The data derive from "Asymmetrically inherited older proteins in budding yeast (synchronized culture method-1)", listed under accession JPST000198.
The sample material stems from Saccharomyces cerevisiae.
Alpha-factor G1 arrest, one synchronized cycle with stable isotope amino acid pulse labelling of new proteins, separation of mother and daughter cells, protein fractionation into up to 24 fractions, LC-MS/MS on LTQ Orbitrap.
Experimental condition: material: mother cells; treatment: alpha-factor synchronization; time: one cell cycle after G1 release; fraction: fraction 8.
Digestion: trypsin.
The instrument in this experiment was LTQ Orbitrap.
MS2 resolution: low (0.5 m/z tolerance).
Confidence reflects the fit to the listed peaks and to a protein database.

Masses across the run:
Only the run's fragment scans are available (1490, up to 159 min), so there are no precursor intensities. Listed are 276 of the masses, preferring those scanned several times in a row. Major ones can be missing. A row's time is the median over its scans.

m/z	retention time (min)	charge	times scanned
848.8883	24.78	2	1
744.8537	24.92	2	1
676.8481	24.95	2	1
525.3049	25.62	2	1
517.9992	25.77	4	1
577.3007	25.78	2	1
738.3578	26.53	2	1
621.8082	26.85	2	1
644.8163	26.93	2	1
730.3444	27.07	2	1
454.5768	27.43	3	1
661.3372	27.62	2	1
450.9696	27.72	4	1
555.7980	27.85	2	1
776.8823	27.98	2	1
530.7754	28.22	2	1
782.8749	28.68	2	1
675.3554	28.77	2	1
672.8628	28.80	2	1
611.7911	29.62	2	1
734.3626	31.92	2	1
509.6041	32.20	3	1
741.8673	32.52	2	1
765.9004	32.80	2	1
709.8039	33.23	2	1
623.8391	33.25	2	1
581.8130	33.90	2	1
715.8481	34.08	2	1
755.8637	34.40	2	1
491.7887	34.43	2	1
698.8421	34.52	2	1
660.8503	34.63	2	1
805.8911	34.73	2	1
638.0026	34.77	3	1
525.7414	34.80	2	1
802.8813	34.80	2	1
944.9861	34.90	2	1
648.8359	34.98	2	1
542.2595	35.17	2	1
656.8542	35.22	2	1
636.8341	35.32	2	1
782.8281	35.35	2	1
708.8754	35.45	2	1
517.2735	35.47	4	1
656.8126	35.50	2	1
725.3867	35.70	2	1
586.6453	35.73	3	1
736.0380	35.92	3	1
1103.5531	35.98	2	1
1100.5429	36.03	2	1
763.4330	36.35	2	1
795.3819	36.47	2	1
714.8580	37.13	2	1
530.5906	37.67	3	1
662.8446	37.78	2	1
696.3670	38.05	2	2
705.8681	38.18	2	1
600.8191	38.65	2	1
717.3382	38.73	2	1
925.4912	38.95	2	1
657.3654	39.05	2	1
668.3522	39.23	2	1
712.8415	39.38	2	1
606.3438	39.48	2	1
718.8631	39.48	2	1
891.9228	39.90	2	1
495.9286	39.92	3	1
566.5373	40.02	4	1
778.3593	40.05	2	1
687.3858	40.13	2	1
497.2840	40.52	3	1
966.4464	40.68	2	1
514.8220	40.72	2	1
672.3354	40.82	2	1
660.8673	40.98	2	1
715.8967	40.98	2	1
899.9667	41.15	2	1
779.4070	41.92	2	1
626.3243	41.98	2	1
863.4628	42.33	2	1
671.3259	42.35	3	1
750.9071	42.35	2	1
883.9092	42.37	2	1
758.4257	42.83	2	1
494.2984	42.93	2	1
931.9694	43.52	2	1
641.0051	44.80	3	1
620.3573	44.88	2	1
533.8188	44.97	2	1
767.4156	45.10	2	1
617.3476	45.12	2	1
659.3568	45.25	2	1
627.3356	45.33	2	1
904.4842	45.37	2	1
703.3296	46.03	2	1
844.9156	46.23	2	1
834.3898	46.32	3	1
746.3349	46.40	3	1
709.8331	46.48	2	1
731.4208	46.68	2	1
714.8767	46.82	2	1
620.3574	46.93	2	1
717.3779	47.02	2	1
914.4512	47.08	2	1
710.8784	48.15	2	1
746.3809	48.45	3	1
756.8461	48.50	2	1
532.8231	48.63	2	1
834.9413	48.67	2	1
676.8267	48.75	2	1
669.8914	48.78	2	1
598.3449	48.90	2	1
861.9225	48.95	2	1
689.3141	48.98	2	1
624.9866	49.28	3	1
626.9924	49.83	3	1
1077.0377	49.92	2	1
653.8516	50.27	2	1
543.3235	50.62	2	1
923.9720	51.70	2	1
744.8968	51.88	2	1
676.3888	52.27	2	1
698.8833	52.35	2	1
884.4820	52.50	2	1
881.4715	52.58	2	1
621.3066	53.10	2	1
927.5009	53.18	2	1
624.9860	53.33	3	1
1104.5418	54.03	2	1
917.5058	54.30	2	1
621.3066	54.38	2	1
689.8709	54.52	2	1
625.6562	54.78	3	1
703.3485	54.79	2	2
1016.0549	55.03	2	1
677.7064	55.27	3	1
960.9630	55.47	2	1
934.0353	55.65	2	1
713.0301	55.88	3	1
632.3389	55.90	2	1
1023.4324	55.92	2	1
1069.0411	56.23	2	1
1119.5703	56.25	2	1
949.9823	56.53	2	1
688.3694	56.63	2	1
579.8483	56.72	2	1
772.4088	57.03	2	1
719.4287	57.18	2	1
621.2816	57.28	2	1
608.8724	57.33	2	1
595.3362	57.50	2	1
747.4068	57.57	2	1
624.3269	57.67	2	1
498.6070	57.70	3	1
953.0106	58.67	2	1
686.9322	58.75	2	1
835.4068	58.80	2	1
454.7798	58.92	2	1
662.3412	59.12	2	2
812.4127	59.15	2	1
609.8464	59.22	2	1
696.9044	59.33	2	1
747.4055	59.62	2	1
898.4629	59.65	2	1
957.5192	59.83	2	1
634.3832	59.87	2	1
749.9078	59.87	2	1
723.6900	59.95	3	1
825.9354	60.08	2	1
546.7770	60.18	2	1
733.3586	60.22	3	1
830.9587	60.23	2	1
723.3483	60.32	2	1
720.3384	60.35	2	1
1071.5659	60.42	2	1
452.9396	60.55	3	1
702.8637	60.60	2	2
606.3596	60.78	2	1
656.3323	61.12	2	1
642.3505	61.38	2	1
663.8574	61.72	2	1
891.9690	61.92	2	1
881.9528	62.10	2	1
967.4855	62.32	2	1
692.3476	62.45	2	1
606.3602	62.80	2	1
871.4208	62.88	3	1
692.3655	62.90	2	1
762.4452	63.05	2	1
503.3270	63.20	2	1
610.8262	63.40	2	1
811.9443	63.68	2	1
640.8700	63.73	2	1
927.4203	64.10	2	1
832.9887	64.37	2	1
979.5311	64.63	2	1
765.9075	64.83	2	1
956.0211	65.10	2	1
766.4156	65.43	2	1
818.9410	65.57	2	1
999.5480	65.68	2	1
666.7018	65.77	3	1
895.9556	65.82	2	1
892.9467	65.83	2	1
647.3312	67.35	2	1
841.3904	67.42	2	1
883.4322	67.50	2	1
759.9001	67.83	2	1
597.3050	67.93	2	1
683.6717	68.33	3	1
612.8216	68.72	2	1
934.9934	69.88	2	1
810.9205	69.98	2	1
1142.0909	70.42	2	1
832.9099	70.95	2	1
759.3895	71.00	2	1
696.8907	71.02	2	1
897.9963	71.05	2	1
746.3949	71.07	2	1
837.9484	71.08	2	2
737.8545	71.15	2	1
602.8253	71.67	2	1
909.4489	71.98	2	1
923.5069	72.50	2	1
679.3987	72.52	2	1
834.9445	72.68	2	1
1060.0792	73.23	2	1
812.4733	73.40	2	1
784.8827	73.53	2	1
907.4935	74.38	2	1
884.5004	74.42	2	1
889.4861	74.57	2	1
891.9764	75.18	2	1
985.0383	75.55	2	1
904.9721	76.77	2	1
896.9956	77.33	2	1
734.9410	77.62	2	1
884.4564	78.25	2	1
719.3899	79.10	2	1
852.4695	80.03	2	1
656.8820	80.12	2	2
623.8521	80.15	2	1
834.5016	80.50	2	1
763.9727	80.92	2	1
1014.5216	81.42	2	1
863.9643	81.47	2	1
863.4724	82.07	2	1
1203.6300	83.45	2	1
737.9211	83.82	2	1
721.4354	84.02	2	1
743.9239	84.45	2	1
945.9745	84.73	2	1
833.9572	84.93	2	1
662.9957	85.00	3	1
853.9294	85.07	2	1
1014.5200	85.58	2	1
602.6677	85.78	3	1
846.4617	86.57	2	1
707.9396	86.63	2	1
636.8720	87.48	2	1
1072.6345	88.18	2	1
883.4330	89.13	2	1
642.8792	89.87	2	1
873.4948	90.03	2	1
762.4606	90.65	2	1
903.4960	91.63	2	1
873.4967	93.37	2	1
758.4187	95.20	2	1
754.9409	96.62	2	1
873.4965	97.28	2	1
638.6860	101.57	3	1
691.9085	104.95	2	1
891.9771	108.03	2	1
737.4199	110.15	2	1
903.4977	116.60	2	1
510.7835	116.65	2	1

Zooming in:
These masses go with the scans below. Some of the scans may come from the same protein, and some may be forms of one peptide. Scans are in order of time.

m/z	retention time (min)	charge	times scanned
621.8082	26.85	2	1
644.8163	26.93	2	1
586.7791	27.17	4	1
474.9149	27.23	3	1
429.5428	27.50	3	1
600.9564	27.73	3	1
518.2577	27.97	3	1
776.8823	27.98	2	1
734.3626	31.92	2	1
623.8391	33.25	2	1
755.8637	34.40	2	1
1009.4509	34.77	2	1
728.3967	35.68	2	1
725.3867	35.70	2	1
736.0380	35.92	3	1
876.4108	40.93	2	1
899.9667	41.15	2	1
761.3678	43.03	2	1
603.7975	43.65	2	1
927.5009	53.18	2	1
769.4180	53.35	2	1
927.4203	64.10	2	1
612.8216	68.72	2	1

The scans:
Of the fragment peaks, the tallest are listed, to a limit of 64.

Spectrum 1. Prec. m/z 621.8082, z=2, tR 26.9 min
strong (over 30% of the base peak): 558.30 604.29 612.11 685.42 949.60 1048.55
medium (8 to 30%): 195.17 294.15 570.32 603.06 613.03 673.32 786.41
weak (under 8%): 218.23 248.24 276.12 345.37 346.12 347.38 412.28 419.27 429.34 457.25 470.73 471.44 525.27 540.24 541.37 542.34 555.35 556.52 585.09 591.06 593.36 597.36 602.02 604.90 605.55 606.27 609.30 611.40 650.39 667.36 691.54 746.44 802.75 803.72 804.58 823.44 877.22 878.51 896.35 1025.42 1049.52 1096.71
Explained peaks:
| m/z | ion |
|---|---|
| 558.30 | y5 |
| 673.32 | y6 |
| 786.41 | y7 |
| 949.60 | y8 |
| 1048.55 | y9 |
| 195.17 | b2 |
| 294.15 | b3 |
| 457.25 | b4 |
| 570.32 | b5 |
| 685.42 | b6 |
| 1025.42 | b9 |
| 1096.71 | b10 |
| 276.12 | b3-H2O |
| 1049.52 | y9 iso1 |
Interpretation: GHVYIDPNEAK
Probability: 0.99
Protein: Eukaryotic translation initiation factor 3 subunit A (RPG1, P38249)

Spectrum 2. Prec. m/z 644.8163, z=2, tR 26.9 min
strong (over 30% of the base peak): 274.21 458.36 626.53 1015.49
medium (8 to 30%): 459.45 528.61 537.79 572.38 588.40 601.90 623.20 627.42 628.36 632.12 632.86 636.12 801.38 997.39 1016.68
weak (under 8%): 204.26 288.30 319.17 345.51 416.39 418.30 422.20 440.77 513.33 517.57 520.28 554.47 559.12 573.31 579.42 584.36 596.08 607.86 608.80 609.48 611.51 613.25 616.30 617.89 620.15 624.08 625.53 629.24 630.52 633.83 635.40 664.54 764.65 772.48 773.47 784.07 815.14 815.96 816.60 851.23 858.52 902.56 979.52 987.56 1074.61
Explained peaks:
| m/z | ion |
|---|---|
| 801.38 | y6 |
| 858.52 | y7 |
| 1074.61 | y9 |
| 537.79 | y9++ |
| 588.40 | y10++ |
| 772.48 | b7 |
| 1015.49 | b9 |
| 997.39 | b9-H2O |
| 274.21 | y2 or a3 |
| 636.12 | precursor-H2O++ |
| 773.47 | b7 iso1 |
| 1016.68 | b9 iso1 |
Interpretation: ITSEGHFQDVR
Probability: 0.99
Protein: NADPH-dependent diflavin oxidoreductase 1 (TAH18, Q12181)

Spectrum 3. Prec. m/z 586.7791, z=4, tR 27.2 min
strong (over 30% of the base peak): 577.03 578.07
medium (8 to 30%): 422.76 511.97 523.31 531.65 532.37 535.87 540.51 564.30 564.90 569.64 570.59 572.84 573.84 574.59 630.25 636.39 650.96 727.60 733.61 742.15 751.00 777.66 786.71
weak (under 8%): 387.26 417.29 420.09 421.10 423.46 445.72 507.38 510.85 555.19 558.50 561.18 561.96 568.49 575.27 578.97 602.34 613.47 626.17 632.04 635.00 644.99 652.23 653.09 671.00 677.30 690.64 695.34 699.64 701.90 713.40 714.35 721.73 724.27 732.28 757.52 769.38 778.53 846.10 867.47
Explained peaks:
| m/z | ion |
|---|---|
| 523.31 | y5 |
| 636.39 | y6 |
| 422.76 | y8++ |
| 713.40 | b6 |
| 751.00 | b13++ |
| 786.71 | b14++ |
| 650.96 | b18+++ |
Interpretation: GEDHHHTQVDQSEAHIAGLEK(+6)
Probability: 0.99
Protein: Nitrogen permease reactivator protein (NPR1, P22211)

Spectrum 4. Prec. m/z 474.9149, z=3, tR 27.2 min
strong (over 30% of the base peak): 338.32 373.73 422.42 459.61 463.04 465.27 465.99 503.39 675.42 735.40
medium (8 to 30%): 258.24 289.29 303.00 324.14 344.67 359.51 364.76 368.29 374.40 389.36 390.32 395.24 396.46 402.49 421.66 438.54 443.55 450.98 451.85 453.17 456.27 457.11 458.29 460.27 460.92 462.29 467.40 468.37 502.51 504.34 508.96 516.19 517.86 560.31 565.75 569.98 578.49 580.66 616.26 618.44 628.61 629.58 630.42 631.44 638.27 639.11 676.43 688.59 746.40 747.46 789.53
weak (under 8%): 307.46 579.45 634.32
Explained peaks:
| m/z | ion |
|---|---|
| 390.32 | y3 |
| 503.39 | y4 |
| 618.44 | y5 |
| 374.40 | y6++ |
| 460.92 | b8++ |
Interpretation: SKLSMEEDLKSR
Probability: 0.25
Alternatives: anything else (confidence 0.75)
Protein: Glucose-6-phosphate 1-dehydrogenase (ZWF1, P11412), if the peptide is right

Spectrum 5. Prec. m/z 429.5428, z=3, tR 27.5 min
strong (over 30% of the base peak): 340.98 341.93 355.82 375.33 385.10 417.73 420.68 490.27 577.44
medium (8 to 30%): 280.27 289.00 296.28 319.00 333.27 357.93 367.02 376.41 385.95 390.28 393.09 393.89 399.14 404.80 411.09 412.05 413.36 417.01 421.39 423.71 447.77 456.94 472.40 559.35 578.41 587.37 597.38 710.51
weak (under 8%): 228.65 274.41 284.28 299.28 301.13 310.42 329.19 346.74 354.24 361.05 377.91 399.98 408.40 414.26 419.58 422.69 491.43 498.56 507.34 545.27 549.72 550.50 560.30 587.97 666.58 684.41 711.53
Explained peaks:
| m/z | ion |
|---|---|
| 274.41 | y2 |
| 375.33 | y3 |
| 577.44 | y5 |
| 587.37 | y10++ |
| 597.38 | b5 |
| 299.28 | b5++ |
| 710.51 | b6 |
| 355.82 | b6++ |
| 456.94 | b8++ |
| 507.34 | b9++ |
| 472.40 | y4-H2O |
| 390.28 | b7-H2O++ |
| 447.77 | b8-H2O++ |
| 280.27 | a3 or y5-H2O++ |
| 490.27 | y8++ or y4 |
| 423.71 | precursor-H2O+++ |
| 578.41 | y5 iso1 |
| 711.53 | b6 iso1 |
Interpretation: LGHEC(cam)LSDTVR
Probability: 0.99
Protein: Nucleoporin NUP120 (NUP120, P35729)

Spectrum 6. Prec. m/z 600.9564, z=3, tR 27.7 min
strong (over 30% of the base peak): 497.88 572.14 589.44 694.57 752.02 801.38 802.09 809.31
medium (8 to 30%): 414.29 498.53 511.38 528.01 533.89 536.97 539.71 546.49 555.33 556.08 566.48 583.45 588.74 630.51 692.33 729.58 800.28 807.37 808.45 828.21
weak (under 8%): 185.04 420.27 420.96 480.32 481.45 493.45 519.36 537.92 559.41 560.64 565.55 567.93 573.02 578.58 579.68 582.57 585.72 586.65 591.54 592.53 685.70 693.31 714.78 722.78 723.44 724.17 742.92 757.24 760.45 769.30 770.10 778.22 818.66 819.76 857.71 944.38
Explained peaks:
| m/z | ion |
|---|---|
| 630.51 | y5 |
| 729.58 | y6 |
| 497.88 | y8++ |
| 555.33 | y9++ |
| 694.57 | y11++ |
| 752.02 | y12++ |
| 809.31 | y13++ |
| 539.71 | y13+++ |
| 572.14 | y14+++ |
| 414.29 | b4 |
| 692.33 | b6 |
| 807.37 | b7 |
| 944.38 | b8 |
| 536.97 | b9++ |
| 546.49 | y9-H2O++ |
| 528.01 | b9-H2O++ |
| 693.31 | b6 iso1 |
Interpretation: SPNDYDDHQVLHQVK(+6)
Probability: 0.99
Protein: Myosin-3 (MYO3, P36006)

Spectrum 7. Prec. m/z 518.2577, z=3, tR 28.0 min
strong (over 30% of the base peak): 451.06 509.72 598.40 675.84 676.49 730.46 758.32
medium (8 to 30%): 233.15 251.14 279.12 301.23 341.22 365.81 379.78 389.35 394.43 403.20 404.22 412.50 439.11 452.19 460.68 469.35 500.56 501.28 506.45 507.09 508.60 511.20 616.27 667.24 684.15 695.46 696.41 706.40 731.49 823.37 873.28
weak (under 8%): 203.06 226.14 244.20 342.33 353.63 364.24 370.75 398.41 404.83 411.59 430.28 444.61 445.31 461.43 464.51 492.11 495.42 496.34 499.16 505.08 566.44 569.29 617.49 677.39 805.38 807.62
Explained peaks:
| m/z | ion |
|---|---|
| 244.20 | y2 |
| 301.23 | y3 |
| 430.28 | y4 |
| 616.27 | y6 |
| 730.46 | y7 |
| 365.81 | y7++ |
| 675.84 | y13++ |
| 451.06 | y13+++ |
| 203.06 | b2 |
| 823.37 | b8 |
| 412.50 | b8++ |
| 469.35 | b9++ |
| 226.14 | y2-H2O |
| 499.16 | y5-H2O |
| 805.38 | b8-H2O |
| 403.20 | b8-H2O++ |
| 509.72 | y10++ or b10-H2O++ |
| 731.49 | y7 iso1 |
Interpretation: DSPVHSTVNVSEGPK
Probability: 0.99
Protein: 5'-3' exoribonuclease 2 (RAT1, Q02792)

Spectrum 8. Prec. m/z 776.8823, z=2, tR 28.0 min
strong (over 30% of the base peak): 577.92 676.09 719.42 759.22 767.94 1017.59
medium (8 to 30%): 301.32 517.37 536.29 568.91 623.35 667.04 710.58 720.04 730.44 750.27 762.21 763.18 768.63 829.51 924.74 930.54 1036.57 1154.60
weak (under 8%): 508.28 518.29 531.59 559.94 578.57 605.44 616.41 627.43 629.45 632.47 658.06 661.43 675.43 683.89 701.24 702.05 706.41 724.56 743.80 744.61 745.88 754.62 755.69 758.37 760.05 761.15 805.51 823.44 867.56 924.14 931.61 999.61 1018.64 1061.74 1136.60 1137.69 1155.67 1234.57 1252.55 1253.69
Same neutral mass as scan 7, at another charge and at about the same time. The peaks in common include scan 7's b8, y3, y6, y7 and y13++.
Explained peaks:
| m/z | ion |
|---|---|
| 301.32 | y3 |
| 517.37 | y5 |
| 616.41 | y6 |
| 730.44 | y7 |
| 829.51 | y8 |
| 930.54 | y9 |
| 1017.59 | y10 |
| 1154.60 | y11 |
| 577.92 | y11++ |
| 676.09 | y13++ |
| 719.42 | y14++ |
| 536.29 | b5 |
| 623.35 | b6 |
| 823.44 | b8 |
| 1036.57 | b10 |
| 1252.55 | b12 |
| 999.61 | y10-H2O |
| 1136.60 | y11-H2O |
| 568.91 | y11-H2O++ |
| 667.04 | y13-H2O++ |
| 710.58 | y14-H2O++ |
| 605.44 | b6-H2O |
| 706.41 | b7-H2O |
| 805.51 | b8-H2O |
| 1234.57 | b12-H2O |
| 508.28 | a5 |
| 767.94 | precursor-H2O++ |
| 931.61 | y9 iso1 |
| 1155.67 | y11 iso1 |
Interpretation: DSPVHSTVNVSEGPK
Probability: 0.99
Protein: 5'-3' exoribonuclease 2 (RAT1, Q02792)

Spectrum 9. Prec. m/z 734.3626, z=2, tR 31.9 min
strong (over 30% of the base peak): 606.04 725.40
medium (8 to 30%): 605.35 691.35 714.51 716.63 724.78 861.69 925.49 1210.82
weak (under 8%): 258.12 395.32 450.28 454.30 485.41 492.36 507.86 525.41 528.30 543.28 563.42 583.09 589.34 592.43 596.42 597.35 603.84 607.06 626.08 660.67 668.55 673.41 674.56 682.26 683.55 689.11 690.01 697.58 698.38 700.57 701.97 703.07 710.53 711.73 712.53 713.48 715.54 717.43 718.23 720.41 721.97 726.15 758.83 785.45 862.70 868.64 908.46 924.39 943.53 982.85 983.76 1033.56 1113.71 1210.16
Explained peaks:
| m/z | ion |
|---|---|
| 454.30 | y4 |
| 596.42 | y6 |
| 683.55 | y7 |
| 868.64 | y9 |
| 1210.82 | y13 |
| 606.04 | y13++ |
| 395.32 | b4-NH3 |
| 925.49 | y10 or b10-H2O |
| 725.40 | precursor-H2O++ |
| 597.35 | y6 iso1 |
Interpretation: QEPGMGGQSAASLTK(+6)
Probability: 0.99
Protein: Replication factor A protein 1 (RFA1, P22336)

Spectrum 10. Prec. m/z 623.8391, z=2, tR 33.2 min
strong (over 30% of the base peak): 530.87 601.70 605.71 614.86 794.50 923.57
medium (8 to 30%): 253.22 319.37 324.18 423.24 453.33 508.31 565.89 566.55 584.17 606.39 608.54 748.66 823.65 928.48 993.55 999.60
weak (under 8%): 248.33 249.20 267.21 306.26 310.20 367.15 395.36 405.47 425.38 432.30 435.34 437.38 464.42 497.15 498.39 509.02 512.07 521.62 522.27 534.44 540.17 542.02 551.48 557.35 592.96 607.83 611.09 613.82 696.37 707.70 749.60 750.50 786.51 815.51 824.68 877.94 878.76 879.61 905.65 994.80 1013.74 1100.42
Explained peaks:
| m/z | ion |
|---|---|
| 551.48 | y5 |
| 608.54 | y6 |
| 794.50 | y8 |
| 923.57 | y9 |
| 530.87 | y10++ |
| 566.55 | y11++ |
| 324.18 | b3 |
| 540.17 | b5 |
| 696.37 | b7 |
| 993.55 | b10 |
| 534.44 | y5-NH3 |
| 905.65 | y9-H2O |
| 306.26 | b3-H2O |
| 435.34 | b4-H2O |
| 522.27 | b5-H2O |
| 453.33 | b4 or y9-H2O++ |
| 614.86 | precursor-H2O++ |
Interpretation: DAHESVGLIATK(+6)
Probability: 0.99
Protein: UDP-N-acetylglucosamine pyrophosphorylase (QRI1, P43123)

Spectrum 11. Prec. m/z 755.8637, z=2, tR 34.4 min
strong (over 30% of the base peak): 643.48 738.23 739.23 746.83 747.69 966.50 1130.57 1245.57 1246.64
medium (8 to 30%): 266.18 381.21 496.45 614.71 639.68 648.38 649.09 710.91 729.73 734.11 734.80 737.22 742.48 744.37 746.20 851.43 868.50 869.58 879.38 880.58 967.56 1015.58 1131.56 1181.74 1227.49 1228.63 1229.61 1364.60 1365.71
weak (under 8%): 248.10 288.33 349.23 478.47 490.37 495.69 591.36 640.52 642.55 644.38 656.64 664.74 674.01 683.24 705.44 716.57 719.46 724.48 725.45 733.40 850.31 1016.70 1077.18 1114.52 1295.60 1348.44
Explained peaks:
| m/z | ion |
|---|---|
| 266.18 | y2 |
| 381.21 | y3 |
| 496.45 | y4 |
| 643.48 | y5 |
| 742.48 | y6 |
| 879.38 | y7 |
| 966.50 | y8 |
| 1181.74 | y10 |
| 591.36 | y10++ |
| 1295.60 | y11 |
| 648.38 | y11++ |
| 705.44 | y12++ |
| 868.50 | b8 |
| 1015.58 | b9 |
| 1130.57 | b10 |
| 1245.57 | b11 |
| 478.47 | y4-H2O |
| 724.48 | y6-H2O |
| 725.45 | y6-NH3 |
| 850.31 | b8-H2O |
| 851.43 | b8-NH3 |
| 1227.49 | b11-H2O |
| 1228.63 | b11-NH3 |
| 746.83 | precursor-H2O++ |
| 644.38 | y5 iso1 |
| 869.58 | b8 iso1 |
| 880.58 | y7 iso1 |
| 967.56 | y8 iso1 |
| 1016.70 | b9 iso1 |
| 1131.56 | b10 iso1 |
| 1229.61 | b11-NH3 iso1 |
| 1246.64 | b11 iso1 |
Interpretation: TNNSQSHVFDDLK(+6)
Probability: 0.99
Protein: Endoplasmic oxidoreductin-1 (ERO1, Q03103)

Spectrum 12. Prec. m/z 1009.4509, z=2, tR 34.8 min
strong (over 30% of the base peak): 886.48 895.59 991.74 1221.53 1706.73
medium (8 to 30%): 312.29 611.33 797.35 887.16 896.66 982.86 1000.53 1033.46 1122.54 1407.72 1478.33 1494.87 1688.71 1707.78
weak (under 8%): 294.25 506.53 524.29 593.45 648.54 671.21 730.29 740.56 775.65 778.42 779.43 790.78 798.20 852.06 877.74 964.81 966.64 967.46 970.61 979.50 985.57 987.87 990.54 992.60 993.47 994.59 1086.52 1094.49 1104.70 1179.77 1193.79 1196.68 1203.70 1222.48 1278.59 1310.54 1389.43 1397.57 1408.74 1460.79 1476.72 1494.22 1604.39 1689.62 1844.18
Explained peaks:
| m/z | ion |
|---|---|
| 312.29 | y2 |
| 524.29 | y4 |
| 611.33 | y5 |
| 740.56 | y6 |
| 797.35 | y7 |
| 1033.46 | y9 |
| 1196.68 | y10 |
| 1310.54 | y11 |
| 1397.57 | y12 |
| 778.42 | y14++ |
| 852.06 | y15++ |
| 895.59 | y16++ |
| 985.57 | b9 |
| 1122.54 | b10 |
| 1221.53 | b11 |
| 1278.59 | b12 |
| 1407.72 | b13 |
| 1494.87 | b14 |
| 1706.73 | b16 |
| 294.25 | y2-H2O |
| 779.43 | y7-H2O |
| 886.48 | y16-H2O++ |
| 967.46 | b9-H2O |
| 1104.70 | b10-H2O |
| 1203.70 | b11-H2O |
| 1476.72 | b14-H2O |
| 1688.71 | b16-H2O |
| 1094.49 | a10 |
| 1000.53 | precursor-H2O++ |
| 798.20 | y7 iso1 |
| 1222.48 | b11 iso1 |
| 1408.74 | b13 iso1 |
| 1707.78 | b16 iso1 |
Interpretation: IDSFGTSNYHVGESPDHR
Probability: 0.99
Protein: Low molecular weight phosphotyrosine protein phosphatase (LTP1, P40347)

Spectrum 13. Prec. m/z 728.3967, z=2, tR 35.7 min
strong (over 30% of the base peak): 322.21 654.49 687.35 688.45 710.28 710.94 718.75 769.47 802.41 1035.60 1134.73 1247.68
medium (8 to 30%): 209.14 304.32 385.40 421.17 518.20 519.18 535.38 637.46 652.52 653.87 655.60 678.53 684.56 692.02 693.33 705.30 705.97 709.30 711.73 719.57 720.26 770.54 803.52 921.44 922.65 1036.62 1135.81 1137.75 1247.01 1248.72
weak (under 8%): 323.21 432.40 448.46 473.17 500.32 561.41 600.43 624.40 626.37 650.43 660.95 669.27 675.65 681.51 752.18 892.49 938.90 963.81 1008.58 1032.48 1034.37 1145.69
Explained peaks:
| m/z | ion |
|---|---|
| 693.33 | y7 |
| 921.44 | y9 |
| 1035.60 | y10 |
| 1134.73 | y11 |
| 1247.68 | y12 |
| 624.40 | y12++ |
| 209.14 | b2 |
| 322.21 | b3 |
| 421.17 | b4 |
| 535.38 | b5 |
| 652.52 | b13++ |
| 304.32 | b3-H2O |
| 518.20 | b5-NH3 or y10++ |
| 1036.62 | y10 iso1 |
| 1135.81 | y11 iso1 |
| 1248.72 | y12 iso1 |
Interpretation: AHIVNLDPAAEATK(+6)
Probability: 0.80
Alternatives: anything else (confidence 0.20)
Protein: GPN-loop GTPase 3 (GPN3, Q06543), if the peptide is right

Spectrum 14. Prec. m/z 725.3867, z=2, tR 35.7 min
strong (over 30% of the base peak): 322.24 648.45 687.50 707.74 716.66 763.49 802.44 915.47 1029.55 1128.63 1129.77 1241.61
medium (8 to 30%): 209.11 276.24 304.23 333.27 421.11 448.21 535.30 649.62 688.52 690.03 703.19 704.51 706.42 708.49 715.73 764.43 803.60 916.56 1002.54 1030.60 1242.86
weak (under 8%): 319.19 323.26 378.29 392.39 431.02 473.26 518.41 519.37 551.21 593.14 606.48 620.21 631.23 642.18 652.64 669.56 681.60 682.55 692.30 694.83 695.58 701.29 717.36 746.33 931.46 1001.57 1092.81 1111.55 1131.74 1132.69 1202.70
Explained peaks:
| m/z | ion |
|---|---|
| 319.19 | y3 |
| 448.21 | y4 |
| 519.37 | y5 |
| 687.50 | y7 |
| 802.44 | y8 |
| 915.47 | y9 |
| 1029.55 | y10 |
| 1128.63 | y11 |
| 1241.61 | y12 |
| 690.03 | y13++ |
| 209.11 | b2 |
| 322.24 | b3 |
| 535.30 | b5 |
| 648.45 | b6 |
| 763.49 | b7 |
| 931.46 | b9 |
| 1002.54 | b10 |
| 1131.74 | b11 |
| 1202.70 | b12 |
| 1111.55 | y11-NH3 |
| 304.23 | b3-H2O |
| 518.41 | b5-NH3 |
| 746.33 | b7-NH3 |
| 716.66 | precursor-H2O++ |
| 649.62 | b6 iso1 |
| 688.52 | y7 iso1 |
| 764.43 | b7 iso1 |
| 803.60 | y8 iso1 |
| 916.56 | y9 iso1 |
| 1030.60 | y10 iso1 |
| 1129.77 | y11 iso1 |
Interpretation: AHIVNLDPAAEATK
Probability: 0.99
Protein: GPN-loop GTPase 3 (GPN3, Q06543)

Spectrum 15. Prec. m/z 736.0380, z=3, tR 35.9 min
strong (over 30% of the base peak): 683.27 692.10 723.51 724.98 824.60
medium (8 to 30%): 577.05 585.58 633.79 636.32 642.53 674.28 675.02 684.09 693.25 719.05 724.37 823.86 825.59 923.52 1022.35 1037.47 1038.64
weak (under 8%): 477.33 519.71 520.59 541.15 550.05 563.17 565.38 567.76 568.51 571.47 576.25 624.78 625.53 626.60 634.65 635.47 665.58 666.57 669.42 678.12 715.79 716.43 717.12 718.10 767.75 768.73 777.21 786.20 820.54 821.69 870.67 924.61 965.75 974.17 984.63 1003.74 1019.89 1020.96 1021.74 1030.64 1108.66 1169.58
Explained peaks:
| m/z | ion |
|---|---|
| 565.38 | y5 |
| 636.32 | y6 |
| 723.51 | y7 |
| 824.60 | y8 |
| 923.52 | y9 |
| 1037.47 | y10 |
| 1108.66 | y11 |
| 1169.58 | b11 |
| 585.58 | b11++ |
| 642.53 | b12++ |
| 692.10 | b13++ |
| 683.27 | b13-H2O++ or b13-NH3++ |
| 825.59 | y8 iso1 |
| 924.61 | y9 iso1 |
| 1038.64 | y10 iso1 |
Interpretation: ISESTHNTNNANVTSADALIK(+6)
Probability: 0.99
Protein: Eukaryotic peptide chain release factor GTP-binding subunit (SUP35, P05453)

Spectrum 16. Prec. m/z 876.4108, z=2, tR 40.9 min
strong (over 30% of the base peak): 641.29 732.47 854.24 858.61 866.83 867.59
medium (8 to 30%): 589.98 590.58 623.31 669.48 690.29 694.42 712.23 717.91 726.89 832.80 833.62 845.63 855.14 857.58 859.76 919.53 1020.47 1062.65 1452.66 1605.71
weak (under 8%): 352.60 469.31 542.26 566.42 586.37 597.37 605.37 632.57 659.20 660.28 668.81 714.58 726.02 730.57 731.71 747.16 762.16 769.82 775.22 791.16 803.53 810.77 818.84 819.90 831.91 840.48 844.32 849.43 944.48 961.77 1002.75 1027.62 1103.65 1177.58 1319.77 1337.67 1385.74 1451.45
Explained peaks:
| m/z | ion |
|---|---|
| 732.47 | y6 |
| 833.62 | y7 |
| 1062.65 | y9 |
| 1177.58 | y10 |
| 1337.67 | y11 |
| 669.48 | y11++ |
| 1452.66 | y12 |
| 726.89 | y12++ |
| 819.90 | y13++ |
| 690.29 | b5 |
| 919.53 | b7 |
| 1020.47 | b8 |
| 1385.74 | b11 |
| 714.58 | y6-H2O |
| 944.48 | y8-NH3 |
| 1319.77 | y11-H2O |
| 717.91 | y12-H2O++ |
Interpretation: IWDC(cam)DTQTPMHTLK(+6)
Probability: 0.99
Protein: Ribosome assembly protein 4 (RSA4, P25382)

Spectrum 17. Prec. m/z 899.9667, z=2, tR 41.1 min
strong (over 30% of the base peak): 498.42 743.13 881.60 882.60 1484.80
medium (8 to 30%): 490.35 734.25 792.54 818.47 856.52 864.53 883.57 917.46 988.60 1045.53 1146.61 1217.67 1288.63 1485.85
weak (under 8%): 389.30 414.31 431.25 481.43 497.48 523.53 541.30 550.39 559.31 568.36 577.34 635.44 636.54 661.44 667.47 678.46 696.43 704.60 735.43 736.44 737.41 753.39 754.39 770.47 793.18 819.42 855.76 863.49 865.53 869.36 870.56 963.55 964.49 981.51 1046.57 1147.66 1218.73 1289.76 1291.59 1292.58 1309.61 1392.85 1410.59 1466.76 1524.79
Explained peaks:
| m/z | ion |
|---|---|
| 389.30 | y3 |
| 490.35 | y4 |
| 818.47 | y7 |
| 917.46 | y8 |
| 988.60 | y9 |
| 1045.53 | y10 |
| 1146.61 | y11 |
| 1217.67 | y12 |
| 1288.63 | y13 |
| 1484.80 | y15 |
| 743.13 | y15++ |
| 792.54 | y16++ |
| 754.39 | b8 |
| 981.51 | b11 |
| 1309.61 | b14 |
| 1524.79 | b16 |
| 1466.76 | y15-H2O |
| 635.44 | b7-H2O |
| 736.44 | b8-H2O |
| 864.53 | b10-H2O |
| 963.55 | b11-H2O |
| 1392.85 | b15-H2O |
| 819.42 | y7 iso1 |
| 1046.57 | y10 iso1 |
| 1147.66 | y11 iso1 |
| 1218.73 | y12 iso1 |
| 1289.76 | y13 iso1 |
| 1485.85 | y15 iso1 |
Interpretation: NTVPVAATGAVNDVTNQK
Probability: 0.99
Protein: Myosin-3 (MYO3, P36006)

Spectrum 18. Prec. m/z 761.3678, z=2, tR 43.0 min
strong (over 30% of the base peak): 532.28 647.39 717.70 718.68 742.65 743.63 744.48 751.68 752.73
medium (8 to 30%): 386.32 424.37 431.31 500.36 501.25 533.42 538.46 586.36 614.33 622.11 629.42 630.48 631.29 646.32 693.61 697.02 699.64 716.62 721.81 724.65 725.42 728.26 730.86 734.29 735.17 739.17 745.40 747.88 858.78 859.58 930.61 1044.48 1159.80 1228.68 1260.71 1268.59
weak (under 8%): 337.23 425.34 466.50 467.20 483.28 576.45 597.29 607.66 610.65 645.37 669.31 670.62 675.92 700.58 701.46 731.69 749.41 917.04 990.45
Explained peaks:
| m/z | ion |
|---|---|
| 431.31 | y3 |
| 532.28 | y4 |
| 647.39 | y5 |
| 859.58 | y7 |
| 930.61 | y8 |
| 1044.48 | y9 |
| 1260.71 | y11 |
| 990.45 | b9 |
| 1228.68 | b11 |
| 629.42 | y5-H2O |
| 645.37 | b6-H2O |
| 646.32 | b6-NH3 |
| 533.42 | y4 iso1 |
Interpretation: FNTDNAVIDTHFK
Probability: 0.99
Protein: Splicing factor MUD2 (MUD2, P36084)

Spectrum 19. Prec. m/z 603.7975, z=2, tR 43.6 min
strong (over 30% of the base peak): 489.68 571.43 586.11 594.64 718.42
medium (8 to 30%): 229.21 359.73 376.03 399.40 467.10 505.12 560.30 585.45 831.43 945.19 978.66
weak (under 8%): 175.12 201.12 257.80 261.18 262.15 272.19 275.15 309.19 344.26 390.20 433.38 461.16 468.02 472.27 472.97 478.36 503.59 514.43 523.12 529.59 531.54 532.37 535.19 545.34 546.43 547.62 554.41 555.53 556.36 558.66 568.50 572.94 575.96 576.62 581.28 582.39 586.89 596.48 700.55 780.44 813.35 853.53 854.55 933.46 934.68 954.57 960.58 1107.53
Explained peaks:
| m/z | ion |
|---|---|
| 175.12 | y1 |
| 399.40 | y3 |
| 514.43 | y4 |
| 571.43 | y5 |
| 718.42 | y6 |
| 359.73 | y6++ |
| 831.43 | y7 |
| 978.66 | y8 |
| 1107.53 | y9 |
| 229.21 | b2 |
| 376.03 | b3 |
| 700.55 | y6-H2O |
| 960.58 | y8-H2O |
| 201.12 | a2 |
| 489.68 | y8++ or b4 |
| 594.64 | precursor-H2O++ |
Interpretation: VEFIFGDHSR
Probability: 0.99
Protein: Probable dipeptidyl peptidase 3 (YOL057W, Q08225)

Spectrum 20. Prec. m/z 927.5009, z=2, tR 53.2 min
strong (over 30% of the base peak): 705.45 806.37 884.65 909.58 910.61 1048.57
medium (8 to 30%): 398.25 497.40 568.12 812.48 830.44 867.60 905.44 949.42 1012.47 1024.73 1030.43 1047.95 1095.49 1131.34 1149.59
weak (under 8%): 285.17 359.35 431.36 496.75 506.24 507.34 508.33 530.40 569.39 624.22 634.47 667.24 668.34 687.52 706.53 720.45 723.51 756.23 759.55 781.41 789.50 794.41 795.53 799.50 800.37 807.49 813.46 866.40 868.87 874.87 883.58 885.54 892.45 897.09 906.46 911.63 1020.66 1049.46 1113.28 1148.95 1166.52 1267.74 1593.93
Explained peaks:
| m/z | ion |
|---|---|
| 398.25 | y3 |
| 812.48 | y7 |
| 1095.49 | y10 |
| 1267.74 | y12 |
| 634.47 | y12++ |
| 759.55 | b8 |
| 830.44 | b9 |
| 794.41 | y7-H2O |
| 1149.59 | y11-NH3 |
| 569.39 | b6-H2O |
| 1024.73 | y9 or b11-H2O |
| 813.46 | y7 iso1 |
Interpretation: VIVTSSTAALVTPTDMNK(+6)
Probability: 0.80
Alternatives: anything else (confidence 0.20)
Protein: NADPH-dependent aldehyde reductase ARI1 (ARI1, P53111), if the peptide is right

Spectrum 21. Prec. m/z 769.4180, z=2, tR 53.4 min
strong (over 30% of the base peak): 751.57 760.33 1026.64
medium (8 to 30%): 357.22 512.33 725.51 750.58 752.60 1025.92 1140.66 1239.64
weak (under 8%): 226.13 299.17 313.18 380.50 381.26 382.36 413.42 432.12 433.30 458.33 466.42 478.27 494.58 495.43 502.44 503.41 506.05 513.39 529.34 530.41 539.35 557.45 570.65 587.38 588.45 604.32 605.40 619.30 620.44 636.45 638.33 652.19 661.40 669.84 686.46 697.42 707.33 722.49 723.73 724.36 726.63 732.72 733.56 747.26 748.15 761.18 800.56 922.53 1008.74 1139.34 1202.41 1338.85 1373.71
Explained peaks: -
Interpretation: no confident match

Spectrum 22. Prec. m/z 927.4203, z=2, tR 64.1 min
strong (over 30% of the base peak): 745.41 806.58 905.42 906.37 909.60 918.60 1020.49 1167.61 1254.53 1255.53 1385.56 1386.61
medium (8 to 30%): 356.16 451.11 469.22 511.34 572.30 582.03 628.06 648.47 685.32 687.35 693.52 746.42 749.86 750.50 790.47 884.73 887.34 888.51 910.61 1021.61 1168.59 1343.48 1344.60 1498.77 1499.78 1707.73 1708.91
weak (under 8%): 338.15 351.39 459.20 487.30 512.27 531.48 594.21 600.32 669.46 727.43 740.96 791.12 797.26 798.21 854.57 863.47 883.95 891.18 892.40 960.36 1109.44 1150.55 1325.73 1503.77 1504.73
Explained peaks:
| m/z | ion |
|---|---|
| 351.39 | y3 |
| 511.34 | y4 |
| 648.47 | y5 |
| 745.41 | y6 |
| 905.42 | y7 |
| 1020.49 | y8 |
| 1167.61 | y9 |
| 1254.53 | y10 |
| 628.06 | y10++ |
| 1385.56 | y11 |
| 693.52 | y11++ |
| 1498.77 | y12 |
| 749.86 | y12++ |
| 806.58 | y13++ |
| 356.16 | b3 |
| 469.22 | b4 |
| 600.32 | b5 |
| 687.35 | b6 |
| 1109.44 | b9 |
| 1503.77 | b12 |
| 1707.73 | b14 |
| 727.43 | y6-H2O |
| 1150.55 | y9-NH3 |
| 740.96 | y12-H2O++ |
| 338.15 | b3-H2O |
| 669.46 | b6-H2O |
| 1325.73 | b11-H2O |
| 572.30 | a5 |
| 918.60 | precursor-H2O++ |
| 512.27 | y4 iso1 |
| 746.42 | y6 iso1 |
| 906.37 | y7 iso1 |
| 1021.61 | y8 iso1 |
| 1168.59 | y9 iso1 |
| 1255.53 | y10 iso1 |
| 1386.61 | y11 iso1 |
| 1504.73 | b12 iso1 |
| 1708.91 | b14 iso1 |
Interpretation: EIIIMSFDC(cam)PHC(cam)GFK
Probability: 0.99
Protein: Zinc finger chaperone ZPR1 (ZPR1, P53303)

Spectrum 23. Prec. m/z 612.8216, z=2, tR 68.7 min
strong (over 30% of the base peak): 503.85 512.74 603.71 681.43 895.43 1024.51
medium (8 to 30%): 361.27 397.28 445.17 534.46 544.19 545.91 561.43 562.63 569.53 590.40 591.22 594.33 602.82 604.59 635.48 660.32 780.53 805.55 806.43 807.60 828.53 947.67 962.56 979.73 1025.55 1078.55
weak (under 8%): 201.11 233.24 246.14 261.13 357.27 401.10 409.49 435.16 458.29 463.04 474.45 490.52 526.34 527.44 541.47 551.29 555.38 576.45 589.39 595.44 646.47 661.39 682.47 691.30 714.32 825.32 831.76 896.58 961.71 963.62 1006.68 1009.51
Explained peaks:
| m/z | ion |
|---|---|
| 397.28 | y3 |
| 534.46 | y4 |
| 681.43 | y5 |
| 780.53 | y6 |
| 895.43 | y7 |
| 1024.51 | y8 |
| 512.74 | y8++ |
| 569.53 | y9++ |
| 201.11 | b2 |
| 445.17 | b4 |
| 544.19 | b5 |
| 691.30 | b6 |
| 828.53 | b7 |
| 503.85 | y8-H2O++ |
| 526.34 | b5-H2O |
| 603.71 | precursor-H2O++ |
| 682.47 | y5 iso1 |
| 896.58 | y7 iso1 |
| 1025.55 | y8 iso1 |
Interpretation: SIEDVFHLMK(+6)
Probability: 0.99
Protein: Eukaryotic translation initiation factor 3 subunit A (RPG1, P38249)

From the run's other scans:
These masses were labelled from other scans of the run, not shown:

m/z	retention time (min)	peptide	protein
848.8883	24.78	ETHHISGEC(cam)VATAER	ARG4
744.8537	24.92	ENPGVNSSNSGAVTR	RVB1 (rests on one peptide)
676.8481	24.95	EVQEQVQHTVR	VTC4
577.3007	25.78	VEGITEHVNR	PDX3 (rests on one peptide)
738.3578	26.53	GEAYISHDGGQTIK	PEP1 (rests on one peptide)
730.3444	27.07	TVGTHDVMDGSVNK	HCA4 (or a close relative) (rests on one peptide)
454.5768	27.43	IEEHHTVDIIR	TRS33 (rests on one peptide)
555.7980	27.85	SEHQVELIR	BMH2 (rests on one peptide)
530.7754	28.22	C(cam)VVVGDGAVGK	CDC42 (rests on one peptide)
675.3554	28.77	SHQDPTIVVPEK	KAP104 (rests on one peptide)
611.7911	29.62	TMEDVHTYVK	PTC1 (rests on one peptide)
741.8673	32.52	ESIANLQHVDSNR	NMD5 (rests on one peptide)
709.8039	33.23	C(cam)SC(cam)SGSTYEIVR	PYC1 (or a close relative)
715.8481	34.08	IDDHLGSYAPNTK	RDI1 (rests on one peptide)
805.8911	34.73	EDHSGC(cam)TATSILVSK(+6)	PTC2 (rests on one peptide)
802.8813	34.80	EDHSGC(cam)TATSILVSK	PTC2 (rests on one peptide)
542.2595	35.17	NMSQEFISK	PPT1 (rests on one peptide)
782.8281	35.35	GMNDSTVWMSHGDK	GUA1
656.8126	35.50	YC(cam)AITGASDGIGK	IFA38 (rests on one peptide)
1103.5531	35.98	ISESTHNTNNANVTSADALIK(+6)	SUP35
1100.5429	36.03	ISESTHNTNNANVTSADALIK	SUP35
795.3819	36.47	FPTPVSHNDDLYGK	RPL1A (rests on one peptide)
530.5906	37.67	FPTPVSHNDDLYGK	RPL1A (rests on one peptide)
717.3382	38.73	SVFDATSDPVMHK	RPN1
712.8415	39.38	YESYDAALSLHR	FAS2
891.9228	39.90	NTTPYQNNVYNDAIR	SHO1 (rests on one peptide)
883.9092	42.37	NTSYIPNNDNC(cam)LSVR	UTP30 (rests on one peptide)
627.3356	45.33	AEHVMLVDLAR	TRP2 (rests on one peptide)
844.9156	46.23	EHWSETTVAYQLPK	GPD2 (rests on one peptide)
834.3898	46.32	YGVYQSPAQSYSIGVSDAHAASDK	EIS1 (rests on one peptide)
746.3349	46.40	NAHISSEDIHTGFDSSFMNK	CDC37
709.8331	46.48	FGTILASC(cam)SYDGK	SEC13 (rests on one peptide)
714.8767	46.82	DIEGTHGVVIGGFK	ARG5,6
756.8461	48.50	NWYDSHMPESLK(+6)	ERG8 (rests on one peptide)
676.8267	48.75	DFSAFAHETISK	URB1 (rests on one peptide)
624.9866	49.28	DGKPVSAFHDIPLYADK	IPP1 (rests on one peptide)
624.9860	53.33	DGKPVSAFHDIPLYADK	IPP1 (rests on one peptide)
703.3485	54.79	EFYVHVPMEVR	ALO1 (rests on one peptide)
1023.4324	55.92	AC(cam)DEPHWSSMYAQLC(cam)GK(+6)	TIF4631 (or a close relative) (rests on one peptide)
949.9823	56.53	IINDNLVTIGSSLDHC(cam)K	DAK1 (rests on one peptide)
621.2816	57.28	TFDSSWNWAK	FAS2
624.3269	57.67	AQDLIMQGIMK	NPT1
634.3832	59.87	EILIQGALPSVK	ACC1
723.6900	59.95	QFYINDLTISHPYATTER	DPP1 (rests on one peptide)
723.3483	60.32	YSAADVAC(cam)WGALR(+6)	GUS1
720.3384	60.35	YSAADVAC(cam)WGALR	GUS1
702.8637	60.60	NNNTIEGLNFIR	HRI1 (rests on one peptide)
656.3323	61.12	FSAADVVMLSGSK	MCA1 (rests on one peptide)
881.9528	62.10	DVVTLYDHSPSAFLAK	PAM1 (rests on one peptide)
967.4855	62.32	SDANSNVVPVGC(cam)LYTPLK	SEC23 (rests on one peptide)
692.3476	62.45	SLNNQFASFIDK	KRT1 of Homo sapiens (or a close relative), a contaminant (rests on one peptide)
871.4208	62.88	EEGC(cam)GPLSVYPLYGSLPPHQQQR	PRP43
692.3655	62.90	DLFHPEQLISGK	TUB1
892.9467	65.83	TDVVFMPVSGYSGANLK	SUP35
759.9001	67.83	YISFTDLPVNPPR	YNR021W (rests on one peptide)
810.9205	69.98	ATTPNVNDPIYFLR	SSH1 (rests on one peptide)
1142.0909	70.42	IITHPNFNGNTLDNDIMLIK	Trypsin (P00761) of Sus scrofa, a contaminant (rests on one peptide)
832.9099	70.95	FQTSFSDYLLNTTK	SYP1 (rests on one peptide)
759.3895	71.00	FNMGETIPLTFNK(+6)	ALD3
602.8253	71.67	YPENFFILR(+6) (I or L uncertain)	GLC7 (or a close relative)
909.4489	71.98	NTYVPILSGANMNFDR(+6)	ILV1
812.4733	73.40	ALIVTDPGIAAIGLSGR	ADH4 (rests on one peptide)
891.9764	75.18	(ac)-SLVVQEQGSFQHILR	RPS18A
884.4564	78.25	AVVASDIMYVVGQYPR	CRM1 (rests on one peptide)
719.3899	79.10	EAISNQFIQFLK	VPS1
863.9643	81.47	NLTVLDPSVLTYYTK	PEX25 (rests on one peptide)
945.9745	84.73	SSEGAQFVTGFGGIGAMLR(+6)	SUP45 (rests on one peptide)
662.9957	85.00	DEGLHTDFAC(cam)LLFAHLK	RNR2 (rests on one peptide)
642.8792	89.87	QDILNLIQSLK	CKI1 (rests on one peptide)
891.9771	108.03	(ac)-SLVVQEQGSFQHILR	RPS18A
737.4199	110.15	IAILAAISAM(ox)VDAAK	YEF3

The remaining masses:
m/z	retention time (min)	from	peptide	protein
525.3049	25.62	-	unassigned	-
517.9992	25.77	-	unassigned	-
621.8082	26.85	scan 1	GHVYIDPNEAK	RPG1
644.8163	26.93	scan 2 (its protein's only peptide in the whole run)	ITSEGHFQDVR	TAH18 (rests on one peptide)
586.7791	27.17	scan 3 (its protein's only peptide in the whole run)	GEDHHHTQVDQSEAHIAGLEK(+6)	NPR1 (rests on one peptide)
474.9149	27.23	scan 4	SKLSMEEDLKSR (only a guess)	ZWF1, if the peptide is right
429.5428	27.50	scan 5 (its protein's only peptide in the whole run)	LGHEC(cam)LSDTVR	NUP120 (rests on one peptide)
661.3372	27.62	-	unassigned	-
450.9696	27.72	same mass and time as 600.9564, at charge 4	SPNDYDDHQVLHQVK(+6)	MYO3
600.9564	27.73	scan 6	SPNDYDDHQVLHQVK(+6)	MYO3
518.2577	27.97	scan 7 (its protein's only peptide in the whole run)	DSPVHSTVNVSEGPK	RAT1 (rests on one peptide)
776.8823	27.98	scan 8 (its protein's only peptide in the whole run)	DSPVHSTVNVSEGPK	RAT1 (rests on one peptide)
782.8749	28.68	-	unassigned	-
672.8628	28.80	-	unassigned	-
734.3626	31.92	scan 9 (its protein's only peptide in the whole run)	QEPGMGGQSAASLTK(+6)	RFA1 (rests on one peptide)
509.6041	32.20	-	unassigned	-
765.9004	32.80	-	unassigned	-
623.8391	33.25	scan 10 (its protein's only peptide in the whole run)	DAHESVGLIATK(+6)	QRI1 (rests on one peptide)
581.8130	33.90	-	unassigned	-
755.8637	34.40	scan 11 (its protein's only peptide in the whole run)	TNNSQSHVFDDLK(+6)	ERO1 (rests on one peptide)
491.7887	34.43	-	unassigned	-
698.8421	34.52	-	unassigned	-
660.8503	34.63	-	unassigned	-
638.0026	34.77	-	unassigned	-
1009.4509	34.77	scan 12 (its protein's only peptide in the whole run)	IDSFGTSNYHVGESPDHR	LTP1 (rests on one peptide)
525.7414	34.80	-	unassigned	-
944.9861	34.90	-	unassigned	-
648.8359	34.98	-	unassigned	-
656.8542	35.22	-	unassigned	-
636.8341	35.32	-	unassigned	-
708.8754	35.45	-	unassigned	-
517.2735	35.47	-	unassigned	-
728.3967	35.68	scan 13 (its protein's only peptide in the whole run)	AHIVNLDPAAEATK(+6) (uncertain)	GPN3, if the peptide is right (rests on one peptide)
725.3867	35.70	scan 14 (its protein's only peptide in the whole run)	AHIVNLDPAAEATK	GPN3 (rests on one peptide)
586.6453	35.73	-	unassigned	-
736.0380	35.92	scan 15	ISESTHNTNNANVTSADALIK(+6)	SUP35
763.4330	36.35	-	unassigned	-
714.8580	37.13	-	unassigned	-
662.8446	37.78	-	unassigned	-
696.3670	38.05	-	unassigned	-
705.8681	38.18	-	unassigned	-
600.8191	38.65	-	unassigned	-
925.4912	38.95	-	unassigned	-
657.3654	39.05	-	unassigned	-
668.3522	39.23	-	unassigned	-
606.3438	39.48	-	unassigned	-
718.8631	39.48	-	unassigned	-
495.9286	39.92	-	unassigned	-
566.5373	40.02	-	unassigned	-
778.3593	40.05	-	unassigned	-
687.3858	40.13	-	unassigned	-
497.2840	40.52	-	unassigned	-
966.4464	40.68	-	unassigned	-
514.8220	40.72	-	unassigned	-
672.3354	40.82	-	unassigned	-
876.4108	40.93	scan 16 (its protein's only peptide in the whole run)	IWDC(cam)DTQTPMHTLK(+6)	RSA4 (rests on one peptide)
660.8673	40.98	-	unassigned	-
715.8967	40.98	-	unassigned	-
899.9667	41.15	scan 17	NTVPVAATGAVNDVTNQK	MYO3
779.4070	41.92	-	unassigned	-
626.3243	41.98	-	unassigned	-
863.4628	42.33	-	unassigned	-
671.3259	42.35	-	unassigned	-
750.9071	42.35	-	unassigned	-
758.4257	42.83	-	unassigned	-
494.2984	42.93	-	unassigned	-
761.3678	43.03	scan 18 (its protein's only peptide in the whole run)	FNTDNAVIDTHFK	MUD2 (rests on one peptide)
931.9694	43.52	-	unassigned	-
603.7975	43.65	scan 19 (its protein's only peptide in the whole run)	VEFIFGDHSR	YOL057W (rests on one peptide)
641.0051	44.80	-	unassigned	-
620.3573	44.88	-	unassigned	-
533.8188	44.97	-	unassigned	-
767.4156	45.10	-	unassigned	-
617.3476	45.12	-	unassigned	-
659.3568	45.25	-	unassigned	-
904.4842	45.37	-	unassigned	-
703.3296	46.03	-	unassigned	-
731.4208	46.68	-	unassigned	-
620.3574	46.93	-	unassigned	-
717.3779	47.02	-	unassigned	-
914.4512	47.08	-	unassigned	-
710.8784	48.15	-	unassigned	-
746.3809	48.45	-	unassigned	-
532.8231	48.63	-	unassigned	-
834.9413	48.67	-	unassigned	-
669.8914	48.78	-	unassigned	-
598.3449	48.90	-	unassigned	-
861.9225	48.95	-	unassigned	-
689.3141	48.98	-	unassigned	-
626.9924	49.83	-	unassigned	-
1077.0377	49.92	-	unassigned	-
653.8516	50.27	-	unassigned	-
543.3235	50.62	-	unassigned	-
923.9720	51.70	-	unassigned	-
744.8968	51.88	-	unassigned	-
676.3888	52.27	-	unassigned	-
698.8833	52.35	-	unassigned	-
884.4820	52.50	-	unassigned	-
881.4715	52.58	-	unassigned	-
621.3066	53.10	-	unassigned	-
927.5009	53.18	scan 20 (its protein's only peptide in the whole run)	VIVTSSTAALVTPTDMNK(+6) (uncertain)	ARI1, if the peptide is right (rests on one peptide)
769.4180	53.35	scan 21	unassigned	-
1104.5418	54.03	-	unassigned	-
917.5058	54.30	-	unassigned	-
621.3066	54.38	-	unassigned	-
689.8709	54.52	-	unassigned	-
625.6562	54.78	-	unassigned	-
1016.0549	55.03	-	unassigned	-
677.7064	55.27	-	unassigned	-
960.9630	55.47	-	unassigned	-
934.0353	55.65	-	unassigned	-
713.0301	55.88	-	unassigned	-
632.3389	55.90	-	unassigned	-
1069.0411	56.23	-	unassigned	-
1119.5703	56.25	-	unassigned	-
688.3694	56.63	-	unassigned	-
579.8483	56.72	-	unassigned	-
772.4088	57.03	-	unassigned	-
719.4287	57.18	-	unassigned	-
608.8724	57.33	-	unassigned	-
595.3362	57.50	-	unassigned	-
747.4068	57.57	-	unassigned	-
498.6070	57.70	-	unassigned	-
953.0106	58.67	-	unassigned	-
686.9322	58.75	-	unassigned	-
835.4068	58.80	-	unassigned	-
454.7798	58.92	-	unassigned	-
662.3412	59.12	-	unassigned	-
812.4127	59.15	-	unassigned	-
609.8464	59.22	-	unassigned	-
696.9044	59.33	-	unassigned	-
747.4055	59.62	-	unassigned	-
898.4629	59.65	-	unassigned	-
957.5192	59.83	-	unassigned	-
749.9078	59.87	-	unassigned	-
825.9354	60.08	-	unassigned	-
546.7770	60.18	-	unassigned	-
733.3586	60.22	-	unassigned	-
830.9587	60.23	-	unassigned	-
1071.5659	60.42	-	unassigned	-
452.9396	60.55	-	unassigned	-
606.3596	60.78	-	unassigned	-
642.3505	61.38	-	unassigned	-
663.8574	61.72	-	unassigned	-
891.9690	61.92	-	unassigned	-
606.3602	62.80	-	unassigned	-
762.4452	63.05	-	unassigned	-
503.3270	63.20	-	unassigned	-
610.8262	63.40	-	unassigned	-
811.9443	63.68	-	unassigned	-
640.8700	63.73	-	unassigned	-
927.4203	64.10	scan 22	EIIIMSFDC(cam)PHC(cam)GFK	ZPR1
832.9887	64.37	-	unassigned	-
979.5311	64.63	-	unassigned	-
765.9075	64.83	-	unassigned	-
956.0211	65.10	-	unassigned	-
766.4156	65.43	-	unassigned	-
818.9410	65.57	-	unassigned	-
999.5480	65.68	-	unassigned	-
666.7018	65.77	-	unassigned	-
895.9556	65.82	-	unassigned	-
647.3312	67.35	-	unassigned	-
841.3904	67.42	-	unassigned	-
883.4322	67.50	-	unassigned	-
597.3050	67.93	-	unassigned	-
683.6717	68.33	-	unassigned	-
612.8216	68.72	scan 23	SIEDVFHLMK(+6)	RPG1
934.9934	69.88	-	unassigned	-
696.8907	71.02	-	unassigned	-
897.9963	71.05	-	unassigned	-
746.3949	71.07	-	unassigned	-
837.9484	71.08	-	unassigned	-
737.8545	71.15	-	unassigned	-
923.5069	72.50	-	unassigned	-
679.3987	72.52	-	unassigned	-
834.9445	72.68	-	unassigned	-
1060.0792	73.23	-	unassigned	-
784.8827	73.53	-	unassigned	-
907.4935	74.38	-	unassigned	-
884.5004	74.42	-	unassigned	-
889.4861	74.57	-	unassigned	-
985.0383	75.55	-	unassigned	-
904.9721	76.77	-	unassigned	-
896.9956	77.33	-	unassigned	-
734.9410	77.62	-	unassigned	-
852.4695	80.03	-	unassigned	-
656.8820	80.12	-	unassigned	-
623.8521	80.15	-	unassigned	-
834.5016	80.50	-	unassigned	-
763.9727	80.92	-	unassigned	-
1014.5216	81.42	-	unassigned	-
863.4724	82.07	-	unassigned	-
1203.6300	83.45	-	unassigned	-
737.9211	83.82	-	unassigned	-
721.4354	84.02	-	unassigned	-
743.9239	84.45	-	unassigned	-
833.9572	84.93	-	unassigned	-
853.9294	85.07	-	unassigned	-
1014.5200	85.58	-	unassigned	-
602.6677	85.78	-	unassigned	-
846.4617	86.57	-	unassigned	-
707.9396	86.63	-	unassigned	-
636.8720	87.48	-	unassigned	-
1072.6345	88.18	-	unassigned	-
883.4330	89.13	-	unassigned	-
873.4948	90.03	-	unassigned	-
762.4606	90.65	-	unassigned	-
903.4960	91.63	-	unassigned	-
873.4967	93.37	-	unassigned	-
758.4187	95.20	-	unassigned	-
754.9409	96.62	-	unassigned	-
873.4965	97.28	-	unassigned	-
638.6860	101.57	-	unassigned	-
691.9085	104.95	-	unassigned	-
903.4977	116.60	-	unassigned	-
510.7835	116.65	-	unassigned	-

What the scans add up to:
- Scans 1 and 23: 2 peptides of Eukaryotic translation initiation factor 3 subunit A (RPG1, P38249). These scans cover residues 259-268 and 680-690 of its 964 residues.
- Scans 6 and 17: 2 peptides of Myosin-3 (MYO3, P36006). These scans cover residues 613-627 and 1185-1202 of its 1272 residues.